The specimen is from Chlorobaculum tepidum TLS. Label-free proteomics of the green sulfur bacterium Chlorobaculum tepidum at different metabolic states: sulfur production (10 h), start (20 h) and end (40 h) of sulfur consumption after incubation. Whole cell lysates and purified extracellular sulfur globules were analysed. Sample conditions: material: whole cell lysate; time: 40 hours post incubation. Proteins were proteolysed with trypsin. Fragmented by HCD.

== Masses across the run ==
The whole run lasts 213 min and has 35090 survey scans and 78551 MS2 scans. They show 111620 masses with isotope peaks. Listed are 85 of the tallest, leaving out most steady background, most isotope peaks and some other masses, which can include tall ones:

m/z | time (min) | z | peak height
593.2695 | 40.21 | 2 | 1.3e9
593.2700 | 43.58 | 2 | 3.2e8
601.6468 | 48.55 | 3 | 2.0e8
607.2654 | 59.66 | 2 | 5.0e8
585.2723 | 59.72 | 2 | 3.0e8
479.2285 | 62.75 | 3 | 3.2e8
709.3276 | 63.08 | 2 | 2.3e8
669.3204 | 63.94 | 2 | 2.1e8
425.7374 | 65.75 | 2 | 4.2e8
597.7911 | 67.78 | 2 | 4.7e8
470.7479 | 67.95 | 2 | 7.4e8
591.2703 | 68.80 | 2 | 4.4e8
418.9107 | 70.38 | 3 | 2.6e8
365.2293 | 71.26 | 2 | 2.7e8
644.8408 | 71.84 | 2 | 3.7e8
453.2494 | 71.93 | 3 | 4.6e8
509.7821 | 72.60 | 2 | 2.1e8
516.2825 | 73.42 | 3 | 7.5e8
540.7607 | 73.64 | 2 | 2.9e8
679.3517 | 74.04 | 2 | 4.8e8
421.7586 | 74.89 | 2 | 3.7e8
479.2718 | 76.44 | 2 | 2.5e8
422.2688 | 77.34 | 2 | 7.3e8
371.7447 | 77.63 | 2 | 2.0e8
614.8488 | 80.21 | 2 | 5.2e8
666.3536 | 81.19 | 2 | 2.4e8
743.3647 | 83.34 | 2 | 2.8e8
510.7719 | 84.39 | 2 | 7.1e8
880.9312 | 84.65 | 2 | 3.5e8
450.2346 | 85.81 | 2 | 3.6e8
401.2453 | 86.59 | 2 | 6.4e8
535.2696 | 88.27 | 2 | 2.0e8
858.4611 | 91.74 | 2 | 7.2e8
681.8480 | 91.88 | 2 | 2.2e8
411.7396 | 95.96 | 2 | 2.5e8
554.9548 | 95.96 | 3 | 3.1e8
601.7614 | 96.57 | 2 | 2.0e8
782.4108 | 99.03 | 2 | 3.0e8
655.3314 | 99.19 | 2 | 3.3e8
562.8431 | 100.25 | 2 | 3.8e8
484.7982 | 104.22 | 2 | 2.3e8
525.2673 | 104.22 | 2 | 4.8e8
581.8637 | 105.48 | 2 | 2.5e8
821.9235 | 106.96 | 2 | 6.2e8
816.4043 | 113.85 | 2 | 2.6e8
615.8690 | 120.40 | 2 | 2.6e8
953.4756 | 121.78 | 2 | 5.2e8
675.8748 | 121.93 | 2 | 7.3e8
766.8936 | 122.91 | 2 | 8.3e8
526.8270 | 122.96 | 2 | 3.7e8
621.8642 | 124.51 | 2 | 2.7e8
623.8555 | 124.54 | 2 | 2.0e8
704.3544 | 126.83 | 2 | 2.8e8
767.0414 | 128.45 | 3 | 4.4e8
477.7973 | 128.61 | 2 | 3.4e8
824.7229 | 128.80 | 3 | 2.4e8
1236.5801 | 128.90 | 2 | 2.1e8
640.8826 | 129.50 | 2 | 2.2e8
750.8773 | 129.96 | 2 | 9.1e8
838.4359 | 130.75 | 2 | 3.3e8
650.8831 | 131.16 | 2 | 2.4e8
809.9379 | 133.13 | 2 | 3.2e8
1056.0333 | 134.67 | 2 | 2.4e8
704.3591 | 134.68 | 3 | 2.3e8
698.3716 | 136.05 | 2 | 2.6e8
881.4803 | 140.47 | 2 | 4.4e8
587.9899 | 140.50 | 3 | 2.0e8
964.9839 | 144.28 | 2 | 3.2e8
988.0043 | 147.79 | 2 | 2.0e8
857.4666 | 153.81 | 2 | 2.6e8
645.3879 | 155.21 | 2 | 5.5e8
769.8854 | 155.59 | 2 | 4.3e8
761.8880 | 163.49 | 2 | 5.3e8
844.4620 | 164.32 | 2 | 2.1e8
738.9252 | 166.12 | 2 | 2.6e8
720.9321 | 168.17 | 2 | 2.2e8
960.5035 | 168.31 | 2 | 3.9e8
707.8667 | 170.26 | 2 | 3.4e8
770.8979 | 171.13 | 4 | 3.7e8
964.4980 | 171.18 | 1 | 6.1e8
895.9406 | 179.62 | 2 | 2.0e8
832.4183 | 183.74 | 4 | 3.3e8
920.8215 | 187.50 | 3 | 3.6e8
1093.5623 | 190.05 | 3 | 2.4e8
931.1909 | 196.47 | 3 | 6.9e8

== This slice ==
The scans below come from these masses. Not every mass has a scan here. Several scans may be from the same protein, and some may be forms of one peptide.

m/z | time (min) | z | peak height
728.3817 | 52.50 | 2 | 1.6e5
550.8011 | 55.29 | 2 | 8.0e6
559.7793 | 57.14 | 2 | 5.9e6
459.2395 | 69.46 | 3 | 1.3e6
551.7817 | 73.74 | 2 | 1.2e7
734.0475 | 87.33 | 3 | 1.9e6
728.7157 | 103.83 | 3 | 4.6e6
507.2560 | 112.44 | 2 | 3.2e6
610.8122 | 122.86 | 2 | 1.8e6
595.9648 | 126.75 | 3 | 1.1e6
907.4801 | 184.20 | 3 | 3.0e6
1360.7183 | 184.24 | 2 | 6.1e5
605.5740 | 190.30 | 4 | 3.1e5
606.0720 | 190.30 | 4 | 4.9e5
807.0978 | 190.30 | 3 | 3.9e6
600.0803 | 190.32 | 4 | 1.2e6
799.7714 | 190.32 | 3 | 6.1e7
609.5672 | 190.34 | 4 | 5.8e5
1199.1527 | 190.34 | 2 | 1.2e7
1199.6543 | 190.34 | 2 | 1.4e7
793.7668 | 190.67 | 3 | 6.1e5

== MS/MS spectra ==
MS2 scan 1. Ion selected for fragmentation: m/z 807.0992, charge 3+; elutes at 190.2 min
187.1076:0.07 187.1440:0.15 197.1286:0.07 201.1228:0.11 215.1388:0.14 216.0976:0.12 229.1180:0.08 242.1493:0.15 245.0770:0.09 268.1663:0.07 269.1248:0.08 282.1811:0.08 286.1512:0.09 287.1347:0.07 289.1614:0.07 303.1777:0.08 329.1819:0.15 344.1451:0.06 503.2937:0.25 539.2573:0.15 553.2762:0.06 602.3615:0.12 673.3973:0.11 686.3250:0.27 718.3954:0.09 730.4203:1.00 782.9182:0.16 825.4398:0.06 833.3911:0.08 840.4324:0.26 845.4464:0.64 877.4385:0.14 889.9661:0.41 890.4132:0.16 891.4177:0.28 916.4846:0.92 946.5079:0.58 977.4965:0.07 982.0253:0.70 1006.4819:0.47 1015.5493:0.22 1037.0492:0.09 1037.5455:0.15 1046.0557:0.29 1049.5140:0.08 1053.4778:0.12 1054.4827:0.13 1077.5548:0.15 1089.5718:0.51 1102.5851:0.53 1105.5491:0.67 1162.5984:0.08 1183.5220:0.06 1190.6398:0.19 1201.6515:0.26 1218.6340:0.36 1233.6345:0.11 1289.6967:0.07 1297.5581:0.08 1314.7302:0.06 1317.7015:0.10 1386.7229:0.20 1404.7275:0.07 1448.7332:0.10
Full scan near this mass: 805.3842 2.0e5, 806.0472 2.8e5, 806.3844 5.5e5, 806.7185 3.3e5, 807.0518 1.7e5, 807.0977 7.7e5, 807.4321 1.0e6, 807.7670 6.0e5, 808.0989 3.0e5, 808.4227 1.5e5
Potential peptides: {"GALSQALVDEVIVSVADGAVTVQR with a sodium ion in place of a proton (+21.982 Da); the site is not settled": "highly likely"}
Matched peaks: 303.1777 -> y2 | 503.2937 -> y4 | 602.3615 -> y5 | 673.3973 -> y6 | 730.4203 -> y7 | 845.4464 -> y8 | 916.4846 -> y9 | 1015.5493 -> y10 | 1102.5851 -> y11 | 1201.6515 -> y12 | 1314.7302 -> y13 | 782.9182 -> y15 2+ | 840.4324 -> y16 2+ | 889.9661 -> y17 2+ | 946.5079 -> y18 2+ | 982.0253 -> y19 2+ | 1046.0557 -> y20 2+ | 1089.5718 -> y21 2+ | 242.1493 -> b3 | 329.1819 -> b4 | 1006.4819 -> b10 | 1105.5491 -> b11 | 1218.6340 -> b12 | 1317.7015 -> b13 | 1404.7275 -> b14 | 286.1512 -> y2-NH3 | 1037.0492 -> y20-H2O 2+ | 1037.5455 -> y20-NH3 2+ | 1386.7229 -> b14-H2O | 1077.5548 -> a11 | 1190.6398 -> a12 | 187.1076 -> internal-VS | 201.1228 -> internal-LS | 216.0976 -> internal-SQ | 269.1248 -> internal-SQA-H2O | 287.1347 -> internal-SQA

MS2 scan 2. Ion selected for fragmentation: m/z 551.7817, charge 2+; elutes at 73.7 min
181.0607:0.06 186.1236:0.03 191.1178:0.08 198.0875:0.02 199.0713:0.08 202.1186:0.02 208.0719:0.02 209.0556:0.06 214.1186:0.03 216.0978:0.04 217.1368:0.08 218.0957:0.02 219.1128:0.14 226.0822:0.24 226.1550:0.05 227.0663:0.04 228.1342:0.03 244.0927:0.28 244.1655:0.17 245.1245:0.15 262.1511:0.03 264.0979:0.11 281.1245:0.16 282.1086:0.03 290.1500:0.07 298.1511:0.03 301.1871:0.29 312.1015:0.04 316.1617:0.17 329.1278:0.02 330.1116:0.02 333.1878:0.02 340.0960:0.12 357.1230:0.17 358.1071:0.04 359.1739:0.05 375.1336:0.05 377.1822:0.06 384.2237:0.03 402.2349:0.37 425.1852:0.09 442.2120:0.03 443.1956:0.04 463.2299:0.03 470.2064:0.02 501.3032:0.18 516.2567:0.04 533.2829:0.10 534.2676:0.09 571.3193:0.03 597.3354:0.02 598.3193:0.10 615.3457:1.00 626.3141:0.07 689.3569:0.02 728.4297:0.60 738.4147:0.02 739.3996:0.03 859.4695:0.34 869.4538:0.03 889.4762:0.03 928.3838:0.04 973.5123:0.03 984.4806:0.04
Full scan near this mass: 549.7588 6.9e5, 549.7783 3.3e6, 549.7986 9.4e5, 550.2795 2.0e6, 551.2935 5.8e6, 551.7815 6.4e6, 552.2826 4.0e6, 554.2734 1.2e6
Potential peptides: {"ENMINVTGPK": "almost certain"}
Matched peaks: 244.1655 -> y2 | 301.1871 -> y3 | 402.2349 -> y4 | 501.3032 -> y5 | 615.3457 -> y6 | 728.4297 -> y7 | 859.4695 -> y8 | 973.5123 -> y9 | 244.0927 -> b2 | 375.1336 -> b3 | 226.1550 -> y2-H2O | 384.2237 -> y4-H2O | 597.3354 -> y6-H2O | 598.3193 -> y6-NH3 | 226.0822 -> b2-H2O | 227.0663 -> b2-NH3 | 357.1230 -> b3-H2O | 358.1071 -> b3-NH3 | 470.2064 -> b4-H2O | 216.0978 -> a2 | 186.1236 -> internal-NV-CO | 214.1186 -> internal-NV | 228.1342 -> internal-IN | 359.1739 -> internal-NMI

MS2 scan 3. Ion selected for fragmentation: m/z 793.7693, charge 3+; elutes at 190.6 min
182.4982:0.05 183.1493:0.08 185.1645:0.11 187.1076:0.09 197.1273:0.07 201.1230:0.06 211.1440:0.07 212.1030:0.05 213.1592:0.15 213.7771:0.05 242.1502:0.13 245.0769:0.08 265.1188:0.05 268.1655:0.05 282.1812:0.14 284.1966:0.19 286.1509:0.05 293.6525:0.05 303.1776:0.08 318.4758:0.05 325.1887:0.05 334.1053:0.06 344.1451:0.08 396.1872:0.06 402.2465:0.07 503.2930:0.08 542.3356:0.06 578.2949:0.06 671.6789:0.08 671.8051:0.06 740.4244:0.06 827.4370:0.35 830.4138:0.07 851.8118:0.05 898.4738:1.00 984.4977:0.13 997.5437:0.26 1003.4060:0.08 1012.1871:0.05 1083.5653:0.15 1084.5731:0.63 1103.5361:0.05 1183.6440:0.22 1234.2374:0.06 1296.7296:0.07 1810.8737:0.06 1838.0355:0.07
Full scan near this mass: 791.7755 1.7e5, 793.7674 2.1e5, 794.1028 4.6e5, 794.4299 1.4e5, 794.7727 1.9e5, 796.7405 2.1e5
Potential peptides: {"GALSQALVDEVIVSVAD[Dehydrated]GAVTVQR": "less likely"}
Matched peaks: 303.1776 -> y2 | 402.2465 -> y3 | 503.2930 -> y4 | 827.4370 -> y8 | 898.4738 -> y9 | 997.5437 -> y10 | 1084.5731 -> y11 | 1183.6440 -> y12 | 1296.7296 -> y13 | 242.1502 -> b3 | 740.4244 -> b8 | 984.4977 -> b10 | 1083.5653 -> b11 | 286.1509 -> y2-NH3 | 185.1645 -> internal-LV-CO | 187.1076 -> internal-VS | 201.1230 -> internal-LS | 213.1592 -> internal-LV | 245.0769 -> internal-DE | 284.1966 -> internal-ALV | 344.1451 -> internal-VDE

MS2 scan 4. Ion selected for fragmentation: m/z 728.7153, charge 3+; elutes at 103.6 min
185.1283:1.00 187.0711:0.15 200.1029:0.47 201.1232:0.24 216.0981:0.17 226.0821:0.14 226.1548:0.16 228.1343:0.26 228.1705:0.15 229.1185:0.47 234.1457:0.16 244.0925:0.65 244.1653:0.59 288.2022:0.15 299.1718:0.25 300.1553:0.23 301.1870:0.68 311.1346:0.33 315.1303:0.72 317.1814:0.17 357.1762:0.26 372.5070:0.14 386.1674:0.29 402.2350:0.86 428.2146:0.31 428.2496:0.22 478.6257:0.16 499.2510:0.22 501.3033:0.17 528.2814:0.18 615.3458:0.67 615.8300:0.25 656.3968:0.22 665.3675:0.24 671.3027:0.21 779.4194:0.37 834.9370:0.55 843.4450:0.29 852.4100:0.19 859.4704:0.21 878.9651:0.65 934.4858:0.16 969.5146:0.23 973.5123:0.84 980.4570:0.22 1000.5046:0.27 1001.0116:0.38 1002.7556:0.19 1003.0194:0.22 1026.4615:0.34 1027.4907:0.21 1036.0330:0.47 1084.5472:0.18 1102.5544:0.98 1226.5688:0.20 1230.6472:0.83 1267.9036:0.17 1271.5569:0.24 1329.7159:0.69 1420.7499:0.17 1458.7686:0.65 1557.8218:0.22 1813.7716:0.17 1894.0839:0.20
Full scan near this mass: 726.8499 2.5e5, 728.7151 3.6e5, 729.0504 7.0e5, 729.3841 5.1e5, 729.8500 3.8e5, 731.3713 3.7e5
Relative to scan 2, the neutral mass is about 1081.58 Da heavier. Recurring here: scan 2's y2, y3, y4, y5, y6, y8 and y9.
Potential peptides: {"LADQAQVEVKENMINVTGPK": "almost certain"}
Matched peaks: 244.1653 -> y2 | 301.1870 -> y3 | 402.2350 -> y4 | 501.3033 -> y5 | 615.3458 -> y6 | 859.4704 -> y8 | 973.5123 -> y9 | 1102.5544 -> y10 | 1230.6472 -> y11 | 615.8300 -> y11 2+ | 1329.7159 -> y12 | 665.3675 -> y12 2+ | 1458.7686 -> y13 | 1557.8218 -> y14 | 779.4194 -> y14 2+ | 843.4450 -> y15 2+ | 878.9651 -> y16 2+ | 1000.5046 -> y18 2+ | 1036.0330 -> y19 2+ | 185.1283 -> b2 | 300.1553 -> b3 | 428.2146 -> b4 | 499.2510 -> b5 | 226.1548 -> y2-H2O | 299.1718 -> y6-H2O 2+ | 1084.5472 -> y10-H2O | 834.9370 -> y15-NH3 2+ | 934.4858 -> y17-NH3 2+ | 187.0711 -> internal-AD | 200.1029 -> internal-QA | 201.1232 -> internal-VT | 216.0981 -> internal-DQ-CO | 228.1343 -> internal-QV | 228.1705 -> internal-VK | 229.1185 -> internal-VE | 244.0925 -> internal-DQ | 315.1303 -> internal-ADQ | 357.1762 -> internal-QVE | 386.1674 -> internal-ADQA | 428.2496 -> internal-INVT | 1001.0116 -> y18 2+ isotope

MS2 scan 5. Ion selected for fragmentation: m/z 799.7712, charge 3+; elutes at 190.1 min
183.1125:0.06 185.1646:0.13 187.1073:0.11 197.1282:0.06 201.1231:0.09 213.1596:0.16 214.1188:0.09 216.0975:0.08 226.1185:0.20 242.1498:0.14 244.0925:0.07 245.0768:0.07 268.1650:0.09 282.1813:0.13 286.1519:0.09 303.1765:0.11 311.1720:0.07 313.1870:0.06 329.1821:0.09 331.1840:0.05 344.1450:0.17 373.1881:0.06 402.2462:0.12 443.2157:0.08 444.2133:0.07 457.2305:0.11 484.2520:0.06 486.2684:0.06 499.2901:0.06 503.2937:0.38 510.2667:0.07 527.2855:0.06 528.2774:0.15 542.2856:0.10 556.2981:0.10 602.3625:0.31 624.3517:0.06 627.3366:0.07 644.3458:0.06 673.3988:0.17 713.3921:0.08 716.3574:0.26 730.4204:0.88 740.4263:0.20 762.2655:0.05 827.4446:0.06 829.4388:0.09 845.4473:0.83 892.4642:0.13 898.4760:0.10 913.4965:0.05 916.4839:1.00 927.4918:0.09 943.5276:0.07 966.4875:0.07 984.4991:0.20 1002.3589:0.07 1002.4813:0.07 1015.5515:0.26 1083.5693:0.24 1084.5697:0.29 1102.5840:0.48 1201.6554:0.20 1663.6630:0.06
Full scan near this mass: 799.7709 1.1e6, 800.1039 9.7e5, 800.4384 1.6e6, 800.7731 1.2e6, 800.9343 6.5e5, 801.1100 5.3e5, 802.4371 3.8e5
Compared with scan 1, this peptide measures about 21.98 Da lighter. Shared peaks include that scan's y5, y6, y7, y8, y9, y10, y11 and y12. Moved by the same mass, divided by the ion's charge: that scan's b10 to 984.4991, b11 to 1083.5693, y16 2+ to 829.4388.
Potential peptides: {"GALSQALVDEVIVSVADGAVTVQR": "almost certain"}
Matched peaks: 303.1765 -> y2 | 402.2462 -> y3 | 503.2937 -> y4 | 602.3625 -> y5 | 673.3988 -> y6 | 730.4204 -> y7 | 845.4473 -> y8 | 916.4839 -> y9 | 1015.5515 -> y10 | 1102.5840 -> y11 | 1201.6554 -> y12 | 829.4388 -> y16 2+ | 242.1498 -> b3 | 329.1821 -> b4 | 528.2774 -> b6 | 740.4263 -> b8 | 984.4991 -> b10 | 1083.5693 -> b11 | 286.1519 -> y2-NH3 | 486.2684 -> y4-NH3 | 713.3921 -> y7-NH3 | 827.4446 -> y8-H2O | 898.4760 -> y9-H2O | 1084.5697 -> y11-H2O | 311.1720 -> b4-H2O | 510.2667 -> b6-H2O | 966.4875 -> b10-H2O | 183.1125 -> internal-LS-H2O | 185.1646 -> internal-LV-CO | 187.1073 -> internal-VS | 201.1231 -> internal-LS | 213.1596 -> internal-LV | 216.0975 -> internal-SQ | 244.0925 -> internal-ADG | 245.0768 -> internal-DE | 313.1870 -> internal-QAL | 344.1450 -> internal-VDE | 443.2157 -> internal-VDEV | 457.2305 -> internal-LVDE

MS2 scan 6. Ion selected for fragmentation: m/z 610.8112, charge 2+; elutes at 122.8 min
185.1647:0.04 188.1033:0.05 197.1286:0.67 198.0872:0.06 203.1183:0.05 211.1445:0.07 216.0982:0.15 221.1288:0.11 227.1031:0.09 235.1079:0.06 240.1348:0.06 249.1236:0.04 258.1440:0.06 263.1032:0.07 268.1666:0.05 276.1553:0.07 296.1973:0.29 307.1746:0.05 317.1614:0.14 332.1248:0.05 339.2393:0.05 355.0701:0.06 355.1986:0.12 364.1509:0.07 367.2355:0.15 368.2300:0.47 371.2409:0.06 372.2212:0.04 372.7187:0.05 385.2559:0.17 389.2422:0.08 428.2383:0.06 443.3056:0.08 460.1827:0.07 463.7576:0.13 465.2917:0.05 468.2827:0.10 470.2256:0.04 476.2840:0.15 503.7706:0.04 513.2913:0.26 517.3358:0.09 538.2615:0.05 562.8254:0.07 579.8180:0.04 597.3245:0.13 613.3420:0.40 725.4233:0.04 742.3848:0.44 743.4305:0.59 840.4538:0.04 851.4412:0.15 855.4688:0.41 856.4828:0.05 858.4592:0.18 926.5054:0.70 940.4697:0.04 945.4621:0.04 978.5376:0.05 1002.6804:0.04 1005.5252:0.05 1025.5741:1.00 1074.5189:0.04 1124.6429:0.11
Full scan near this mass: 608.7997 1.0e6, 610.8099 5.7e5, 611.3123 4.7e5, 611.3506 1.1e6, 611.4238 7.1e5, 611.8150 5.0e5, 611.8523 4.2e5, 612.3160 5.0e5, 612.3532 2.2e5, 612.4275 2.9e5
Potential peptides: {"GGTFDPEKLEK": "almost certain"}
Matched peaks: 276.1553 -> y2 | 389.2422 -> y3 | 517.3358 -> y4 | 743.4305 -> y6 | 372.2212 -> y6 2+ | 858.4592 -> y7 | 1005.5252 -> y8 | 216.0982 -> b3 | 945.4621 -> b9 | 1074.5189 -> b10 | 258.1440 -> y2-H2O | 725.4233 -> y6-H2O | 840.4538 -> y7-H2O | 198.0872 -> b3-H2O | 460.1827 -> b5-H2O | 188.1033 -> a3

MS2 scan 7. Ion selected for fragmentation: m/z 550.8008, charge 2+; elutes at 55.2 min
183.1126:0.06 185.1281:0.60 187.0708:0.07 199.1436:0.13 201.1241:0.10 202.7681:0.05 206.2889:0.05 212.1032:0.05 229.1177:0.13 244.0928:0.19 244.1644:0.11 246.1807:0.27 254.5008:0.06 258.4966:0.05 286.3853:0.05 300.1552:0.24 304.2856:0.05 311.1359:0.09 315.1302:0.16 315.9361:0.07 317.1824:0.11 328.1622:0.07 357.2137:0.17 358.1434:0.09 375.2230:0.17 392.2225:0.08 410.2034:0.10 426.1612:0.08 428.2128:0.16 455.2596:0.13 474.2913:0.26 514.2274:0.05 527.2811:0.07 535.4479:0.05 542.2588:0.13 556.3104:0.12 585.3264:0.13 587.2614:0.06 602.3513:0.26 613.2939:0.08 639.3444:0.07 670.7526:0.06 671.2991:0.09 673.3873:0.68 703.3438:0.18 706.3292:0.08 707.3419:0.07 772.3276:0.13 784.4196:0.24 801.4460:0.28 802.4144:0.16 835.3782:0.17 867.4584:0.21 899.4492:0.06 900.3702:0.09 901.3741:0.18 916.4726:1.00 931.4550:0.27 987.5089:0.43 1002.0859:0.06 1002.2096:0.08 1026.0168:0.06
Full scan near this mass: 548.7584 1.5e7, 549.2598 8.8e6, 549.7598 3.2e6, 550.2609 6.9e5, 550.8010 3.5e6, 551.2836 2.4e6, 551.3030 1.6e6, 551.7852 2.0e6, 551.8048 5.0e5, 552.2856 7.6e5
Against scan 4, the neutral mass is about 1083.54 Da lighter. Recurring here: that scan's b2, b3 and b4. Shifted by that mass: scan 4's y12 to 246.1807 (y2 here), y13 to 375.2230 (y3 here), y14 to 474.2913 (y4 here).
Potential peptides: {"LADQAQVEVK": "almost certain"}
Matched peaks: 246.1807 -> y2 | 375.2230 -> y3 | 474.2913 -> y4 | 602.3513 -> y5 | 673.3873 -> y6 | 801.4460 -> y7 | 916.4726 -> y8 | 987.5089 -> y9 | 185.1281 -> b2 | 300.1552 -> b3 | 428.2128 -> b4 | 357.2137 -> y3-H2O | 585.3264 -> y5-NH3 | 784.4196 -> y7-NH3 | 392.2225 -> y7-H2O 2+ | 899.4492 -> y8-NH3 | 410.2034 -> b4-H2O | 187.0708 -> internal-AD | 201.1241 -> internal-VE-CO | 229.1177 -> internal-VE | 244.0928 -> internal-DQ | 315.1302 -> internal-ADQ | 328.1622 -> internal-QAQ
Another precursor seems to contribute: AVEVM[Oxidation]TPNPK/2 at m/z 551.28, with 244.1644 -> y2 | 455.2596 -> y4 | 556.3104 -> y5 | 703.3438 -> y6 | 802.4144 -> y7 | 931.4550 -> y8

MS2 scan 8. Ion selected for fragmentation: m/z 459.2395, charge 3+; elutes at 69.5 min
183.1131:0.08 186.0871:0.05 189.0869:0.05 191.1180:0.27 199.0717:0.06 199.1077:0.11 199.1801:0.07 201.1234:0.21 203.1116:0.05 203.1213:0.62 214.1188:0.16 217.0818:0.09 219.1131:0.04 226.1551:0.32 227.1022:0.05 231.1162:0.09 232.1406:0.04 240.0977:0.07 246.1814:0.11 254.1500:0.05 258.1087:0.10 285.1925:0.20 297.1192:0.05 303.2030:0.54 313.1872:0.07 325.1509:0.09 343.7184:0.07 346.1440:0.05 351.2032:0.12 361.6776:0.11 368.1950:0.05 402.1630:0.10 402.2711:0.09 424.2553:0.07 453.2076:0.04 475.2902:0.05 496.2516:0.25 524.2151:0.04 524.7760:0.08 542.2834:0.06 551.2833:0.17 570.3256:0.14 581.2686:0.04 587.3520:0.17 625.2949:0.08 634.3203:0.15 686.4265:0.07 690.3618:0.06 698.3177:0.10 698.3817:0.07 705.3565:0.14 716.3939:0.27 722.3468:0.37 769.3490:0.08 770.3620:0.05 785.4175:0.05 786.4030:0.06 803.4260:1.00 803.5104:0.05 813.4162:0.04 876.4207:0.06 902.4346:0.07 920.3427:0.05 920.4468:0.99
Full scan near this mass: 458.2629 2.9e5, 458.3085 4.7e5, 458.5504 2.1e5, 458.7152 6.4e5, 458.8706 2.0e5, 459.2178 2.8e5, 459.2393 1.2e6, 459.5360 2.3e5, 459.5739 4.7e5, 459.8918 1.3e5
Potential peptides: {"VMPKPTPESSFR": "almost certain"}
Matched peaks: 496.2516 -> y4 | 625.2949 -> y5 | 722.3468 -> y6 | 361.6776 -> y6 2+ | 920.4468 -> y8 | 524.7760 -> y9 2+ | 231.1162 -> b2 | 902.4346 -> y8-H2O | 203.1213 -> a2 | 424.2553 -> internal-PKPT

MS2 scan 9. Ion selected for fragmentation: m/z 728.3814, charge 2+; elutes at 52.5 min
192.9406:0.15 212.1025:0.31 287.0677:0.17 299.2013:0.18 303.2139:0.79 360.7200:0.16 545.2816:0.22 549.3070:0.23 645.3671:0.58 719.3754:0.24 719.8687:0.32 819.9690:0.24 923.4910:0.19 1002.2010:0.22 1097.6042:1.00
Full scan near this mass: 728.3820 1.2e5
Potential peptides: {"QTEPNQINIDKR": "highly likely"}
Matched peaks: 303.2139 -> y2 | 645.3671 -> y5 | 1097.6042 -> y9 | 549.3070 -> y9 2+ | 212.1025 -> b2-H2O | 719.3754 -> p-H2O 2+ | 719.8687 -> p-NH3 2+

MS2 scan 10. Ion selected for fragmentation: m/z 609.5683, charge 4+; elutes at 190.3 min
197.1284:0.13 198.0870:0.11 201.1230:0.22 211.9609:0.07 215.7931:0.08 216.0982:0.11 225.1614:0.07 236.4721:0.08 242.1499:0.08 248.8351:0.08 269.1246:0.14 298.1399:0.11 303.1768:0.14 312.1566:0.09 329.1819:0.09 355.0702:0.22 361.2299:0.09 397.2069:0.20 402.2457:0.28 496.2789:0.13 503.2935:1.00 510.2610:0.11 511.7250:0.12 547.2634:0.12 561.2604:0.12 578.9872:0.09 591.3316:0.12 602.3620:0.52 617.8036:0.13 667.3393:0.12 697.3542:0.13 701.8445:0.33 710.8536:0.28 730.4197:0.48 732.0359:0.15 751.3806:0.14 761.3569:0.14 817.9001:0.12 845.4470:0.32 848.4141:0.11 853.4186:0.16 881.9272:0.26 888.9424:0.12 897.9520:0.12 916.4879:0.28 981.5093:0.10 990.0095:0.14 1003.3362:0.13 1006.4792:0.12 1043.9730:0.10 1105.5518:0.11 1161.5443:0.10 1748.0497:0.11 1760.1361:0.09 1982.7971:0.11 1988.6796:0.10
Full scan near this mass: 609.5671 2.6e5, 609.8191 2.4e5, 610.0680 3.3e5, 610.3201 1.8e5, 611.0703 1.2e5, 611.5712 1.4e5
Compared with scan 5, this peptide measures about 37.95 Da heavier. The peaks in common include scan 5's b4, y2, y3, y4, y5, y7, y8 and y9. Moved by the same mass, divided by the ion's charge: scan 5's y16 2+ to 848.4141.
Potential peptides: {"GALSQALVDEVIVSVADGAVTVQR and a potassium ion in place of a proton (+37.956 Da), position not fixed by the fragments": "highly likely"}
Matched peaks: 303.1768 -> y2 | 402.2457 -> y3 | 503.2935 -> y4 | 602.3620 -> y5 | 730.4197 -> y7 | 845.4470 -> y8 | 916.4879 -> y9 | 848.4141 -> y16 2+ | 897.9520 -> y17 2+ | 990.0095 -> y19 2+ | 242.1499 -> b3 | 329.1819 -> b4 | 888.9424 -> y17-H2O 2+ | 981.5093 -> y19-NH3 2+ | 198.0870 -> internal-SQ-H2O | 201.1230 -> internal-LS | 216.0982 -> internal-SQ

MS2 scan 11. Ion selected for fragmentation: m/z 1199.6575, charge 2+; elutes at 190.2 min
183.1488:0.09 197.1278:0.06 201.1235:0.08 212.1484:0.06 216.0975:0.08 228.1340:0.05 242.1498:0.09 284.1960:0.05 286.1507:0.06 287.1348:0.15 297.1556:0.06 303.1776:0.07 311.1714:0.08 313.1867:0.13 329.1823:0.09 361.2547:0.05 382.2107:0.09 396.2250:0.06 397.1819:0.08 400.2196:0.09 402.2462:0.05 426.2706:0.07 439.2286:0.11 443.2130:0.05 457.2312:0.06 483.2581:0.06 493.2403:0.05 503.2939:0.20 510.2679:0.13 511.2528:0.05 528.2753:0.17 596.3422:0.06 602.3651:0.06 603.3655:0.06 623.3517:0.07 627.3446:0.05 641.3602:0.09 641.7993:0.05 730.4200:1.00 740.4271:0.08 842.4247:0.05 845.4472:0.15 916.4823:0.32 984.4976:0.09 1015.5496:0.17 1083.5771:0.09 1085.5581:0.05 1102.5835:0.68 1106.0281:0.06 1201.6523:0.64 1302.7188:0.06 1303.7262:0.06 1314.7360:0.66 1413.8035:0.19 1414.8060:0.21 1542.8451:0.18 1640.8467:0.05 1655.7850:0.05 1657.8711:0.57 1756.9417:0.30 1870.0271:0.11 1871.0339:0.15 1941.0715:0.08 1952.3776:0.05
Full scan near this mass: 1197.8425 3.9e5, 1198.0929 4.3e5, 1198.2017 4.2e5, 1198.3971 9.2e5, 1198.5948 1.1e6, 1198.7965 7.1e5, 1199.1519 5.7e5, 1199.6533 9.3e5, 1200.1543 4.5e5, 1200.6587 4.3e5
Potential peptides: {"GALSQALVDEVIVSVADGAVTVQR selected as M+1": "almost certain"}
Matched peaks: 303.1776 -> y2 | 402.2462 -> y3 | 503.2939 -> y4 | 602.3651 -> y5 | 730.4200 -> y7 | 845.4472 -> y8 | 916.4823 -> y9 | 1015.5496 -> y10 | 1102.5835 -> y11 | 1201.6523 -> y12 | 1314.7360 -> y13 | 1413.8035 -> y14 | 1542.8451 -> y15 | 1657.8711 -> y16 | 1756.9417 -> y17 | 1870.0271 -> y18 | 1941.0715 -> y19 | 242.1498 -> b3 | 329.1823 -> b4 | 528.2753 -> b6 | 641.3602 -> b7 | 740.4271 -> b8 | 984.4976 -> b10 | 286.1507 -> y2-NH3 | 1085.5581 -> y11-NH3 | 1640.8467 -> y16-NH3 | 311.1714 -> b4-H2O | 439.2286 -> b5-H2O | 510.2679 -> b6-H2O | 511.2528 -> b6-NH3 | 623.3517 -> b7-H2O | 201.1235 -> internal-LS | 216.0975 -> internal-SQ | 228.1340 -> internal-VQ | 284.1960 -> internal-ALV | 287.1348 -> internal-SQA | 313.1867 -> internal-QAL | 400.2196 -> internal-ALSQ | 443.2130 -> internal-VDEV | 457.2312 -> internal-LVDE | 603.3655 -> y5 isotope | 1414.8060 -> y14 isotope | 1871.0339 -> y18 isotope

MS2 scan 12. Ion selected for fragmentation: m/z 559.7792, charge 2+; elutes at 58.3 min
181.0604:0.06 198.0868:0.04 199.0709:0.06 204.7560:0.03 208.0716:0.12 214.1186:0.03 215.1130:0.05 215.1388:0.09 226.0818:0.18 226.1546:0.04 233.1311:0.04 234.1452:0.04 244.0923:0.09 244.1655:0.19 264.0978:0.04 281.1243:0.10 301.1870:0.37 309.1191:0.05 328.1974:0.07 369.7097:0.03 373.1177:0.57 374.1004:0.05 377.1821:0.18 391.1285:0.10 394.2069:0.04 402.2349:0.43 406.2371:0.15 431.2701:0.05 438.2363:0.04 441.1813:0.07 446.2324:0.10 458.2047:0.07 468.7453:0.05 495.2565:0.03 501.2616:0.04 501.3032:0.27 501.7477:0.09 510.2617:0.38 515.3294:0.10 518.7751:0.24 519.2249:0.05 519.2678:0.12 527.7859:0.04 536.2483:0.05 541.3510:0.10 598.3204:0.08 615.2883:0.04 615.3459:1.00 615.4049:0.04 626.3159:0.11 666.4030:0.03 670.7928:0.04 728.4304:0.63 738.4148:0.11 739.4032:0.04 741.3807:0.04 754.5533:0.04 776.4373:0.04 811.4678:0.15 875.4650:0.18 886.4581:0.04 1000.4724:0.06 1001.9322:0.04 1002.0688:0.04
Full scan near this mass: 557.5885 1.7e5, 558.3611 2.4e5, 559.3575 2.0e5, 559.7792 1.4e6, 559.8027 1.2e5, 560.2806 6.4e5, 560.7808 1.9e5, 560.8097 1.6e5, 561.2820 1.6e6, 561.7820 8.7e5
Compared with scan 2, the neutral mass is about 15.99 Da heavier. Shared peaks include scan 2's b2, y2, y3, y4, y5, y6 and y7. Moved by the same mass: scan 2's b3 to 391.1285, y8 to 875.4650.
Potential peptides: {"ENM[Oxidation]INVTGPK": "almost certain"}
Matched peaks: 244.1655 -> y2 | 301.1870 -> y3 | 402.2349 -> y4 | 501.3032 -> y5 | 615.3459 -> y6 | 728.4304 -> y7 | 875.4650 -> y8 | 438.2363 -> y8 2+ | 495.2565 -> y9 2+ | 244.0923 -> b2 | 391.1285 -> b3 | 226.1546 -> y2-H2O | 598.3204 -> y6-NH3 | 811.4678 -> y8-CH4SO | 406.2371 -> y8-CH4SO 2+ | 226.0818 -> b2-H2O | 373.1177 -> b3-H2O | 374.1004 -> b3-NH3 | 214.1186 -> internal-NV

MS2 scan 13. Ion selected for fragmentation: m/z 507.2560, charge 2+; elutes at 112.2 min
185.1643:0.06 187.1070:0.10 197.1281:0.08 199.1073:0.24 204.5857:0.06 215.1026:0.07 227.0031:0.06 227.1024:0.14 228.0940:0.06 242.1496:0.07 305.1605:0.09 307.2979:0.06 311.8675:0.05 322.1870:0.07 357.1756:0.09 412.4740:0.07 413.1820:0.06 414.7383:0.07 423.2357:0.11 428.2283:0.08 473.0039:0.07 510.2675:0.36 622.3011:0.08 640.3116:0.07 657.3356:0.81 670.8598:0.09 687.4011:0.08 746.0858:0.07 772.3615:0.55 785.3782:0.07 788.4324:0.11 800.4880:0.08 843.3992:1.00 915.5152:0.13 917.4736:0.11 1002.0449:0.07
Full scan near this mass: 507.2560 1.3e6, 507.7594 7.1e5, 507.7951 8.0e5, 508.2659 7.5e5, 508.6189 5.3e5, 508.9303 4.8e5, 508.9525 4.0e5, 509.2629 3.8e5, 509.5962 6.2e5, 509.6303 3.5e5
Potential peptides: {"GLADFSTFR": "almost certain"}
Matched peaks: 322.1870 -> y2 | 423.2357 -> y3 | 510.2675 -> y4 | 657.3356 -> y5 | 772.3615 -> y6 | 843.3992 -> y7 | 242.1496 -> b3 | 357.1756 -> b4 | 305.1605 -> y2-NH3 | 640.3116 -> y5-NH3

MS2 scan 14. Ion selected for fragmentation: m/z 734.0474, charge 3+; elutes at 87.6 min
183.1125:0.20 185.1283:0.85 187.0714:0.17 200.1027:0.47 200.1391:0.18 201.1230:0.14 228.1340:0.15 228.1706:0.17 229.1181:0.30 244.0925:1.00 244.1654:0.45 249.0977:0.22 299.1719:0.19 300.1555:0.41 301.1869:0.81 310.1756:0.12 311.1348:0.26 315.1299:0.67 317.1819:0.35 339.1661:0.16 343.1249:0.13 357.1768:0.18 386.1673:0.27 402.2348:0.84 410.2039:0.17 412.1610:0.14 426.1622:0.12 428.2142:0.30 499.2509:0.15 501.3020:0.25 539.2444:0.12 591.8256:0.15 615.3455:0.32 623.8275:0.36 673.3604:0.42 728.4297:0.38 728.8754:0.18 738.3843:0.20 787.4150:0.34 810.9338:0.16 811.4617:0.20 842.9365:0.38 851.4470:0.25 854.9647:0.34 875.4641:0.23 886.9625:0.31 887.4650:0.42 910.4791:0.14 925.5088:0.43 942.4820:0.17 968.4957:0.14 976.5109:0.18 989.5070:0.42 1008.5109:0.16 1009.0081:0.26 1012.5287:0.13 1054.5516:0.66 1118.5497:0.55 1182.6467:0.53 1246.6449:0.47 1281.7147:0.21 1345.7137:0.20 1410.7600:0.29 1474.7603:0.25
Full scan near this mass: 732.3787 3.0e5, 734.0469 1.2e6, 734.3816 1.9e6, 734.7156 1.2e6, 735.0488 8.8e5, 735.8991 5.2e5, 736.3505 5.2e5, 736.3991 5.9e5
Compared with scan 4, the neutral mass is about 16.00 Da heavier. Recurring here: that scan's b3, b4, b5, y2, y3, y4, y5 and y6. Moved by the same mass, divided by the ion's charge: that scan's y8 to 875.4641, y9 to 989.5070, y10 to 1118.5497, y11 to 1246.6449, y11 2+ to 623.8275.
Potential peptides: {"LADQAQVEVKENM[Oxidation]INVTGPK": "almost certain"}
Matched peaks: 244.1654 -> y2 | 301.1869 -> y3 | 402.2348 -> y4 | 501.3020 -> y5 | 615.3455 -> y6 | 728.4297 -> y7 | 875.4641 -> y8 | 989.5070 -> y9 | 1118.5497 -> y10 | 1246.6449 -> y11 | 623.8275 -> y11 2+ | 1345.7137 -> y12 | 673.3604 -> y12 2+ | 1474.7603 -> y13 | 787.4150 -> y14 2+ | 851.4470 -> y15 2+ | 886.9625 -> y16 2+ | 1008.5109 -> y18 2+ | 185.1283 -> b2 | 300.1555 -> b3 | 428.2142 -> b4 | 499.2509 -> b5 | 299.1719 -> y6-H2O 2+ | 811.4617 -> y8-CH4SO | 925.5088 -> y9-CH4SO | 1054.5516 -> y10-CH4SO | 1182.6467 -> y11-CH4SO | 591.8256 -> y11-CH4SO 2+ | 1281.7147 -> y12-CH4SO | 1410.7600 -> y13-CH4SO | 728.8754 -> y13-H2O 2+ | 842.9365 -> y15-NH3 2+ | 854.9647 -> y16-CH4SO 2+ | 942.4820 -> y17-NH3 2+ | 976.5109 -> y18-CH4SO 2+ | 410.2039 -> b4-H2O | 183.1125 -> internal-VT-H2O | 187.0714 -> internal-AD | 200.1027 -> internal-QA | 200.1391 -> internal-QV-CO | 201.1230 -> internal-VT | 228.1340 -> internal-QV | 228.1706 -> internal-VK | 229.1181 -> internal-VE | 244.0925 -> internal-DQ | 315.1299 -> internal-ADQ | 339.1661 -> internal-QVE-H2O | 357.1768 -> internal-QVE | 386.1673 -> internal-ADQA | 887.4650 -> y16 2+ isotope | 1009.0081 -> y18 2+ isotope

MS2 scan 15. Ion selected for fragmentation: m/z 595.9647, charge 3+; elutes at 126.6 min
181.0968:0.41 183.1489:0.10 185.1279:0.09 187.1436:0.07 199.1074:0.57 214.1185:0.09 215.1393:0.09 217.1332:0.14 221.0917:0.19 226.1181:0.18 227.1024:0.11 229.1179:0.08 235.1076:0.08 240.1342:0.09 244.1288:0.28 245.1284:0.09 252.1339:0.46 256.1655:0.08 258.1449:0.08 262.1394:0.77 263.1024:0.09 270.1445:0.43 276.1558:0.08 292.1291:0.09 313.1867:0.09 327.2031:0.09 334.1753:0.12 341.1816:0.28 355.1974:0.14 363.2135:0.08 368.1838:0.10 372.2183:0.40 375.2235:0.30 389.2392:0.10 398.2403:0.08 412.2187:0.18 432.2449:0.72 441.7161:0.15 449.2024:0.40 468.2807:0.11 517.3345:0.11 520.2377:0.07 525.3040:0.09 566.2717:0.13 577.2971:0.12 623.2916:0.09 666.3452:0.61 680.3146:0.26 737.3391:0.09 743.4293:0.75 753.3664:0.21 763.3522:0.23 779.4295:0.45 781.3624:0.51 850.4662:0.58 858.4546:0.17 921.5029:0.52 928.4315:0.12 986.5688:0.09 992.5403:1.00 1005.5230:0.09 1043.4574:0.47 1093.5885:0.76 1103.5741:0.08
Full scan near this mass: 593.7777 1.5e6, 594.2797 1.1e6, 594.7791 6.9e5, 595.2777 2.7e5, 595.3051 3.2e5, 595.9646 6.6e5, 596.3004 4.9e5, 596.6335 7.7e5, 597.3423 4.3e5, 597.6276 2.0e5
Relative to scan 6, this peptide measures about 565.26 Da heavier. Recurring here: that scan's y2, y3, y4, y6, y6 2+, y7 and y8. Moved by the same mass: that scan's b3 to 781.3624 (b7 here).
Potential peptides: {"DRFFGGTFDPEKLEK": "almost certain"}
Matched peaks: 276.1558 -> y2 | 389.2392 -> y3 | 517.3345 -> y4 | 743.4293 -> y6 | 372.2183 -> y6 2+ | 858.4546 -> y7 | 1005.5230 -> y8 | 566.2717 -> b4 | 623.2916 -> b5 | 680.3146 -> b6 | 781.3624 -> b7 | 928.4315 -> b8 | 1043.4574 -> b9 | 258.1449 -> y2-H2O | 363.2135 -> y6-H2O 2+ | 763.3522 -> b7-H2O | 753.3664 -> a7 | 355.1974 -> internal-PEK | 468.2807 -> internal-PEKL

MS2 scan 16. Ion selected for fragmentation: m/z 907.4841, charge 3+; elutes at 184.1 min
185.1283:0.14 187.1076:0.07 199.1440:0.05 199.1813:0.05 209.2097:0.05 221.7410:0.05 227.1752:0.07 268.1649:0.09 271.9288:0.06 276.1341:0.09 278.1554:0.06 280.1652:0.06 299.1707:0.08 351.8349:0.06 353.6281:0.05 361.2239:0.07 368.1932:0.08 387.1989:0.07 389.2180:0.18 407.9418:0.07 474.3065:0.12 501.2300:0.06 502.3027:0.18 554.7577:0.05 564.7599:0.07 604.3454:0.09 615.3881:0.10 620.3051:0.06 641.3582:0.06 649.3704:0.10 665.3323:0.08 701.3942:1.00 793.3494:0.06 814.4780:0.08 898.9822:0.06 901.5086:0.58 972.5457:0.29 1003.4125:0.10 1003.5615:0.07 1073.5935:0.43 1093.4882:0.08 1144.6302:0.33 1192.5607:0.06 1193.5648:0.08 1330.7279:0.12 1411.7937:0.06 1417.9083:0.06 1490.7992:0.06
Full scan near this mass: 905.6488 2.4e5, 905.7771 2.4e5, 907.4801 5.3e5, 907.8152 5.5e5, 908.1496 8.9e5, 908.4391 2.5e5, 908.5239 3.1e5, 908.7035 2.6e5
Potential peptides: {"AINSYATEGWVVVSVATASIPSLTGAR": "almost certain"}
Matched peaks: 604.3454 -> y6 | 701.3942 -> y7 | 814.4780 -> y8 | 901.5086 -> y9 | 972.5457 -> y10 | 1073.5935 -> y11 | 1144.6302 -> y12 | 1330.7279 -> y14 | 185.1283 -> b2 | 299.1707 -> b3 | 620.3051 -> b6 | 1093.4882 -> b10 | 1192.5607 -> b11 | 387.1989 -> y4-NH3 | 1411.7937 -> y15-H2O | 368.1932 -> b4-H2O | 187.1076 -> internal-VS | 199.1440 -> internal-VV | 1193.5648 -> b11 isotope

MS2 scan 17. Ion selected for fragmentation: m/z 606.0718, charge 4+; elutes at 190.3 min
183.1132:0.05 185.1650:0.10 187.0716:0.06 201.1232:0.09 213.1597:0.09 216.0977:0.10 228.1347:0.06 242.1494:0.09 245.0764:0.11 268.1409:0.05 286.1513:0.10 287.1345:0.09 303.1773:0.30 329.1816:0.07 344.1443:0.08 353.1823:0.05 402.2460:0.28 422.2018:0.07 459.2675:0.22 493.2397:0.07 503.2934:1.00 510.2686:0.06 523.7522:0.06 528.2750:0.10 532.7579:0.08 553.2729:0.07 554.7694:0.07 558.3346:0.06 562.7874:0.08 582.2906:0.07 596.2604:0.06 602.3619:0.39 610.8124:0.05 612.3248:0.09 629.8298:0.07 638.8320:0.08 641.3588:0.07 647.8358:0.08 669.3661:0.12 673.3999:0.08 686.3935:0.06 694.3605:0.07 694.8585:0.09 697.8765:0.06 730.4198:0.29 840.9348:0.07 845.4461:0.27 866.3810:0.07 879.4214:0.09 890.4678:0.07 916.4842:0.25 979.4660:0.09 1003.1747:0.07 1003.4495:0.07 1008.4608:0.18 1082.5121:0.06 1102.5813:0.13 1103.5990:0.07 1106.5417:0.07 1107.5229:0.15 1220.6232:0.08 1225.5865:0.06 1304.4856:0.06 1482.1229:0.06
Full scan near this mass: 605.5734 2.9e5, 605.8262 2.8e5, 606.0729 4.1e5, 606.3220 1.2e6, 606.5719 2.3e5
Relative to scan 5, this peptide measures about 23.97 Da heavier. The peaks in common include scan 5's y3, y4, y5, y6, y7, y8, y9 and y11. Shifted by that mass: that scan's b10 to 1008.4608, b11 to 1107.5229.
Potential peptides: {"GALSQALVDEVIVSVADGAVTVQR with an aluminium ion in place of three protons (+23.958 Da); the site is not settled": "highly likely"}
Matched peaks: 303.1773 -> y2 | 402.2460 -> y3 | 503.2934 -> y4 | 602.3619 -> y5 | 673.3999 -> y6 | 730.4198 -> y7 | 845.4461 -> y8 | 916.4842 -> y9 | 1102.5813 -> y11 | 242.1494 -> b3 | 329.1816 -> b4 | 528.2750 -> b6 | 641.3588 -> b7 | 879.4214 -> b9 | 1008.4608 -> b10 | 1107.5229 -> b11 | 286.1513 -> y2-NH3 | 510.2686 -> b6-H2O | 183.1132 -> internal-LS-H2O | 185.1650 -> internal-LV-CO | 187.0716 -> internal-AD | 201.1232 -> internal-LS | 213.1597 -> internal-LV | 216.0977 -> internal-SQ | 228.1347 -> internal-VQ | 287.1345 -> internal-SQA

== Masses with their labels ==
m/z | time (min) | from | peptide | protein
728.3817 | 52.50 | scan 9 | QTEPNQINIDKR | DUF4412 domain-containing protein (Q8KCD3)
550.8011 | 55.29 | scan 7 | LADQAQVEVK | rplF
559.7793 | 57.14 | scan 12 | ENM[Oxidation]INVTGPK | rplF
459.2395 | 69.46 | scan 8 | VMPKPTPESSFR | DUF4412 domain-containing protein (Q8KCD3)
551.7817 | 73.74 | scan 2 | ENMINVTGPK | rplF
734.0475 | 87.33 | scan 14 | LADQAQVEVKENM[Oxidation]INVTGPK | rplF
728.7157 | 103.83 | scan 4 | LADQAQVEVKENMINVTGPK | rplF
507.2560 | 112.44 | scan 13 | GLADFSTFR | DUF4412 domain-containing protein (Q8KCD3)
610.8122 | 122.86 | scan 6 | GGTFDPEKLEK | DUF4177 domain-containing protein (Q8KF47)
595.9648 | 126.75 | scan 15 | DRFFGGTFDPEKLEK | DUF4177 domain-containing protein (Q8KF47)
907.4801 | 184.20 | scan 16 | AINSYATEGWVVVSVATASIPSLTGAR | DUF4177 domain-containing protein (Q8KF47)
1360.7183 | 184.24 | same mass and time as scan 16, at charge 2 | AINSYATEGWVVVSVATASIPSLTGAR | DUF4177 domain-containing protein (Q8KF47)
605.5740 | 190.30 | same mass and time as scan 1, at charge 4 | GALSQALVDEVIVSVADGAVTVQR + a sodium ion in place of a proton (+21.982 Da) (site open) | rplF
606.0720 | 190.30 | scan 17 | GALSQALVDEVIVSVADGAVTVQR with an aluminium ion in place of three protons (+23.958 Da); the site is not settled | rplF
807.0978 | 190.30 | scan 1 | GALSQALVDEVIVSVADGAVTVQR with a sodium ion in place of a proton (+21.982 Da); the site is not settled | rplF
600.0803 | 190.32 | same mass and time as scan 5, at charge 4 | GALSQALVDEVIVSVADGAVTVQR | rplF
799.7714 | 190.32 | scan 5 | GALSQALVDEVIVSVADGAVTVQR | rplF
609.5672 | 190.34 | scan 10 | GALSQALVDEVIVSVADGAVTVQR + a potassium ion in place of a proton (+37.956 Da) (site open) | rplF
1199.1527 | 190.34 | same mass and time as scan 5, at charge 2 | GALSQALVDEVIVSVADGAVTVQR | rplF
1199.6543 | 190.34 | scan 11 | GALSQALVDEVIVSVADGAVTVQR selected as M+1 | rplF
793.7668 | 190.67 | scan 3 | GALSQALVDEVIVSVAD[Dehydrated]GAVTVQR (only a guess) | rplF, if the peptide is right

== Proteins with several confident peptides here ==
- Scans 1, 2, 4, 5, 7, 10, 11, 12, 14 and 17: 4 peptides of Large ribosomal subunit protein uL6 (rplF, Q8KAI6). These scans cover residues 11-54 of its 179 residues. Scan 3 may belong here too.
- Scans 6, 15 and 16: 3 peptides of DUF4177 domain-containing protein (CT0485, Q8KF47). These scans cover residues 11-52 of its 63 residues.
- Scans 8, 9 and 13: 3 peptides of DUF4412 domain-containing protein (CT1489, Q8KCD3). These scans cover residues 156-164, 210-221 and 228-239 of its 256 residues.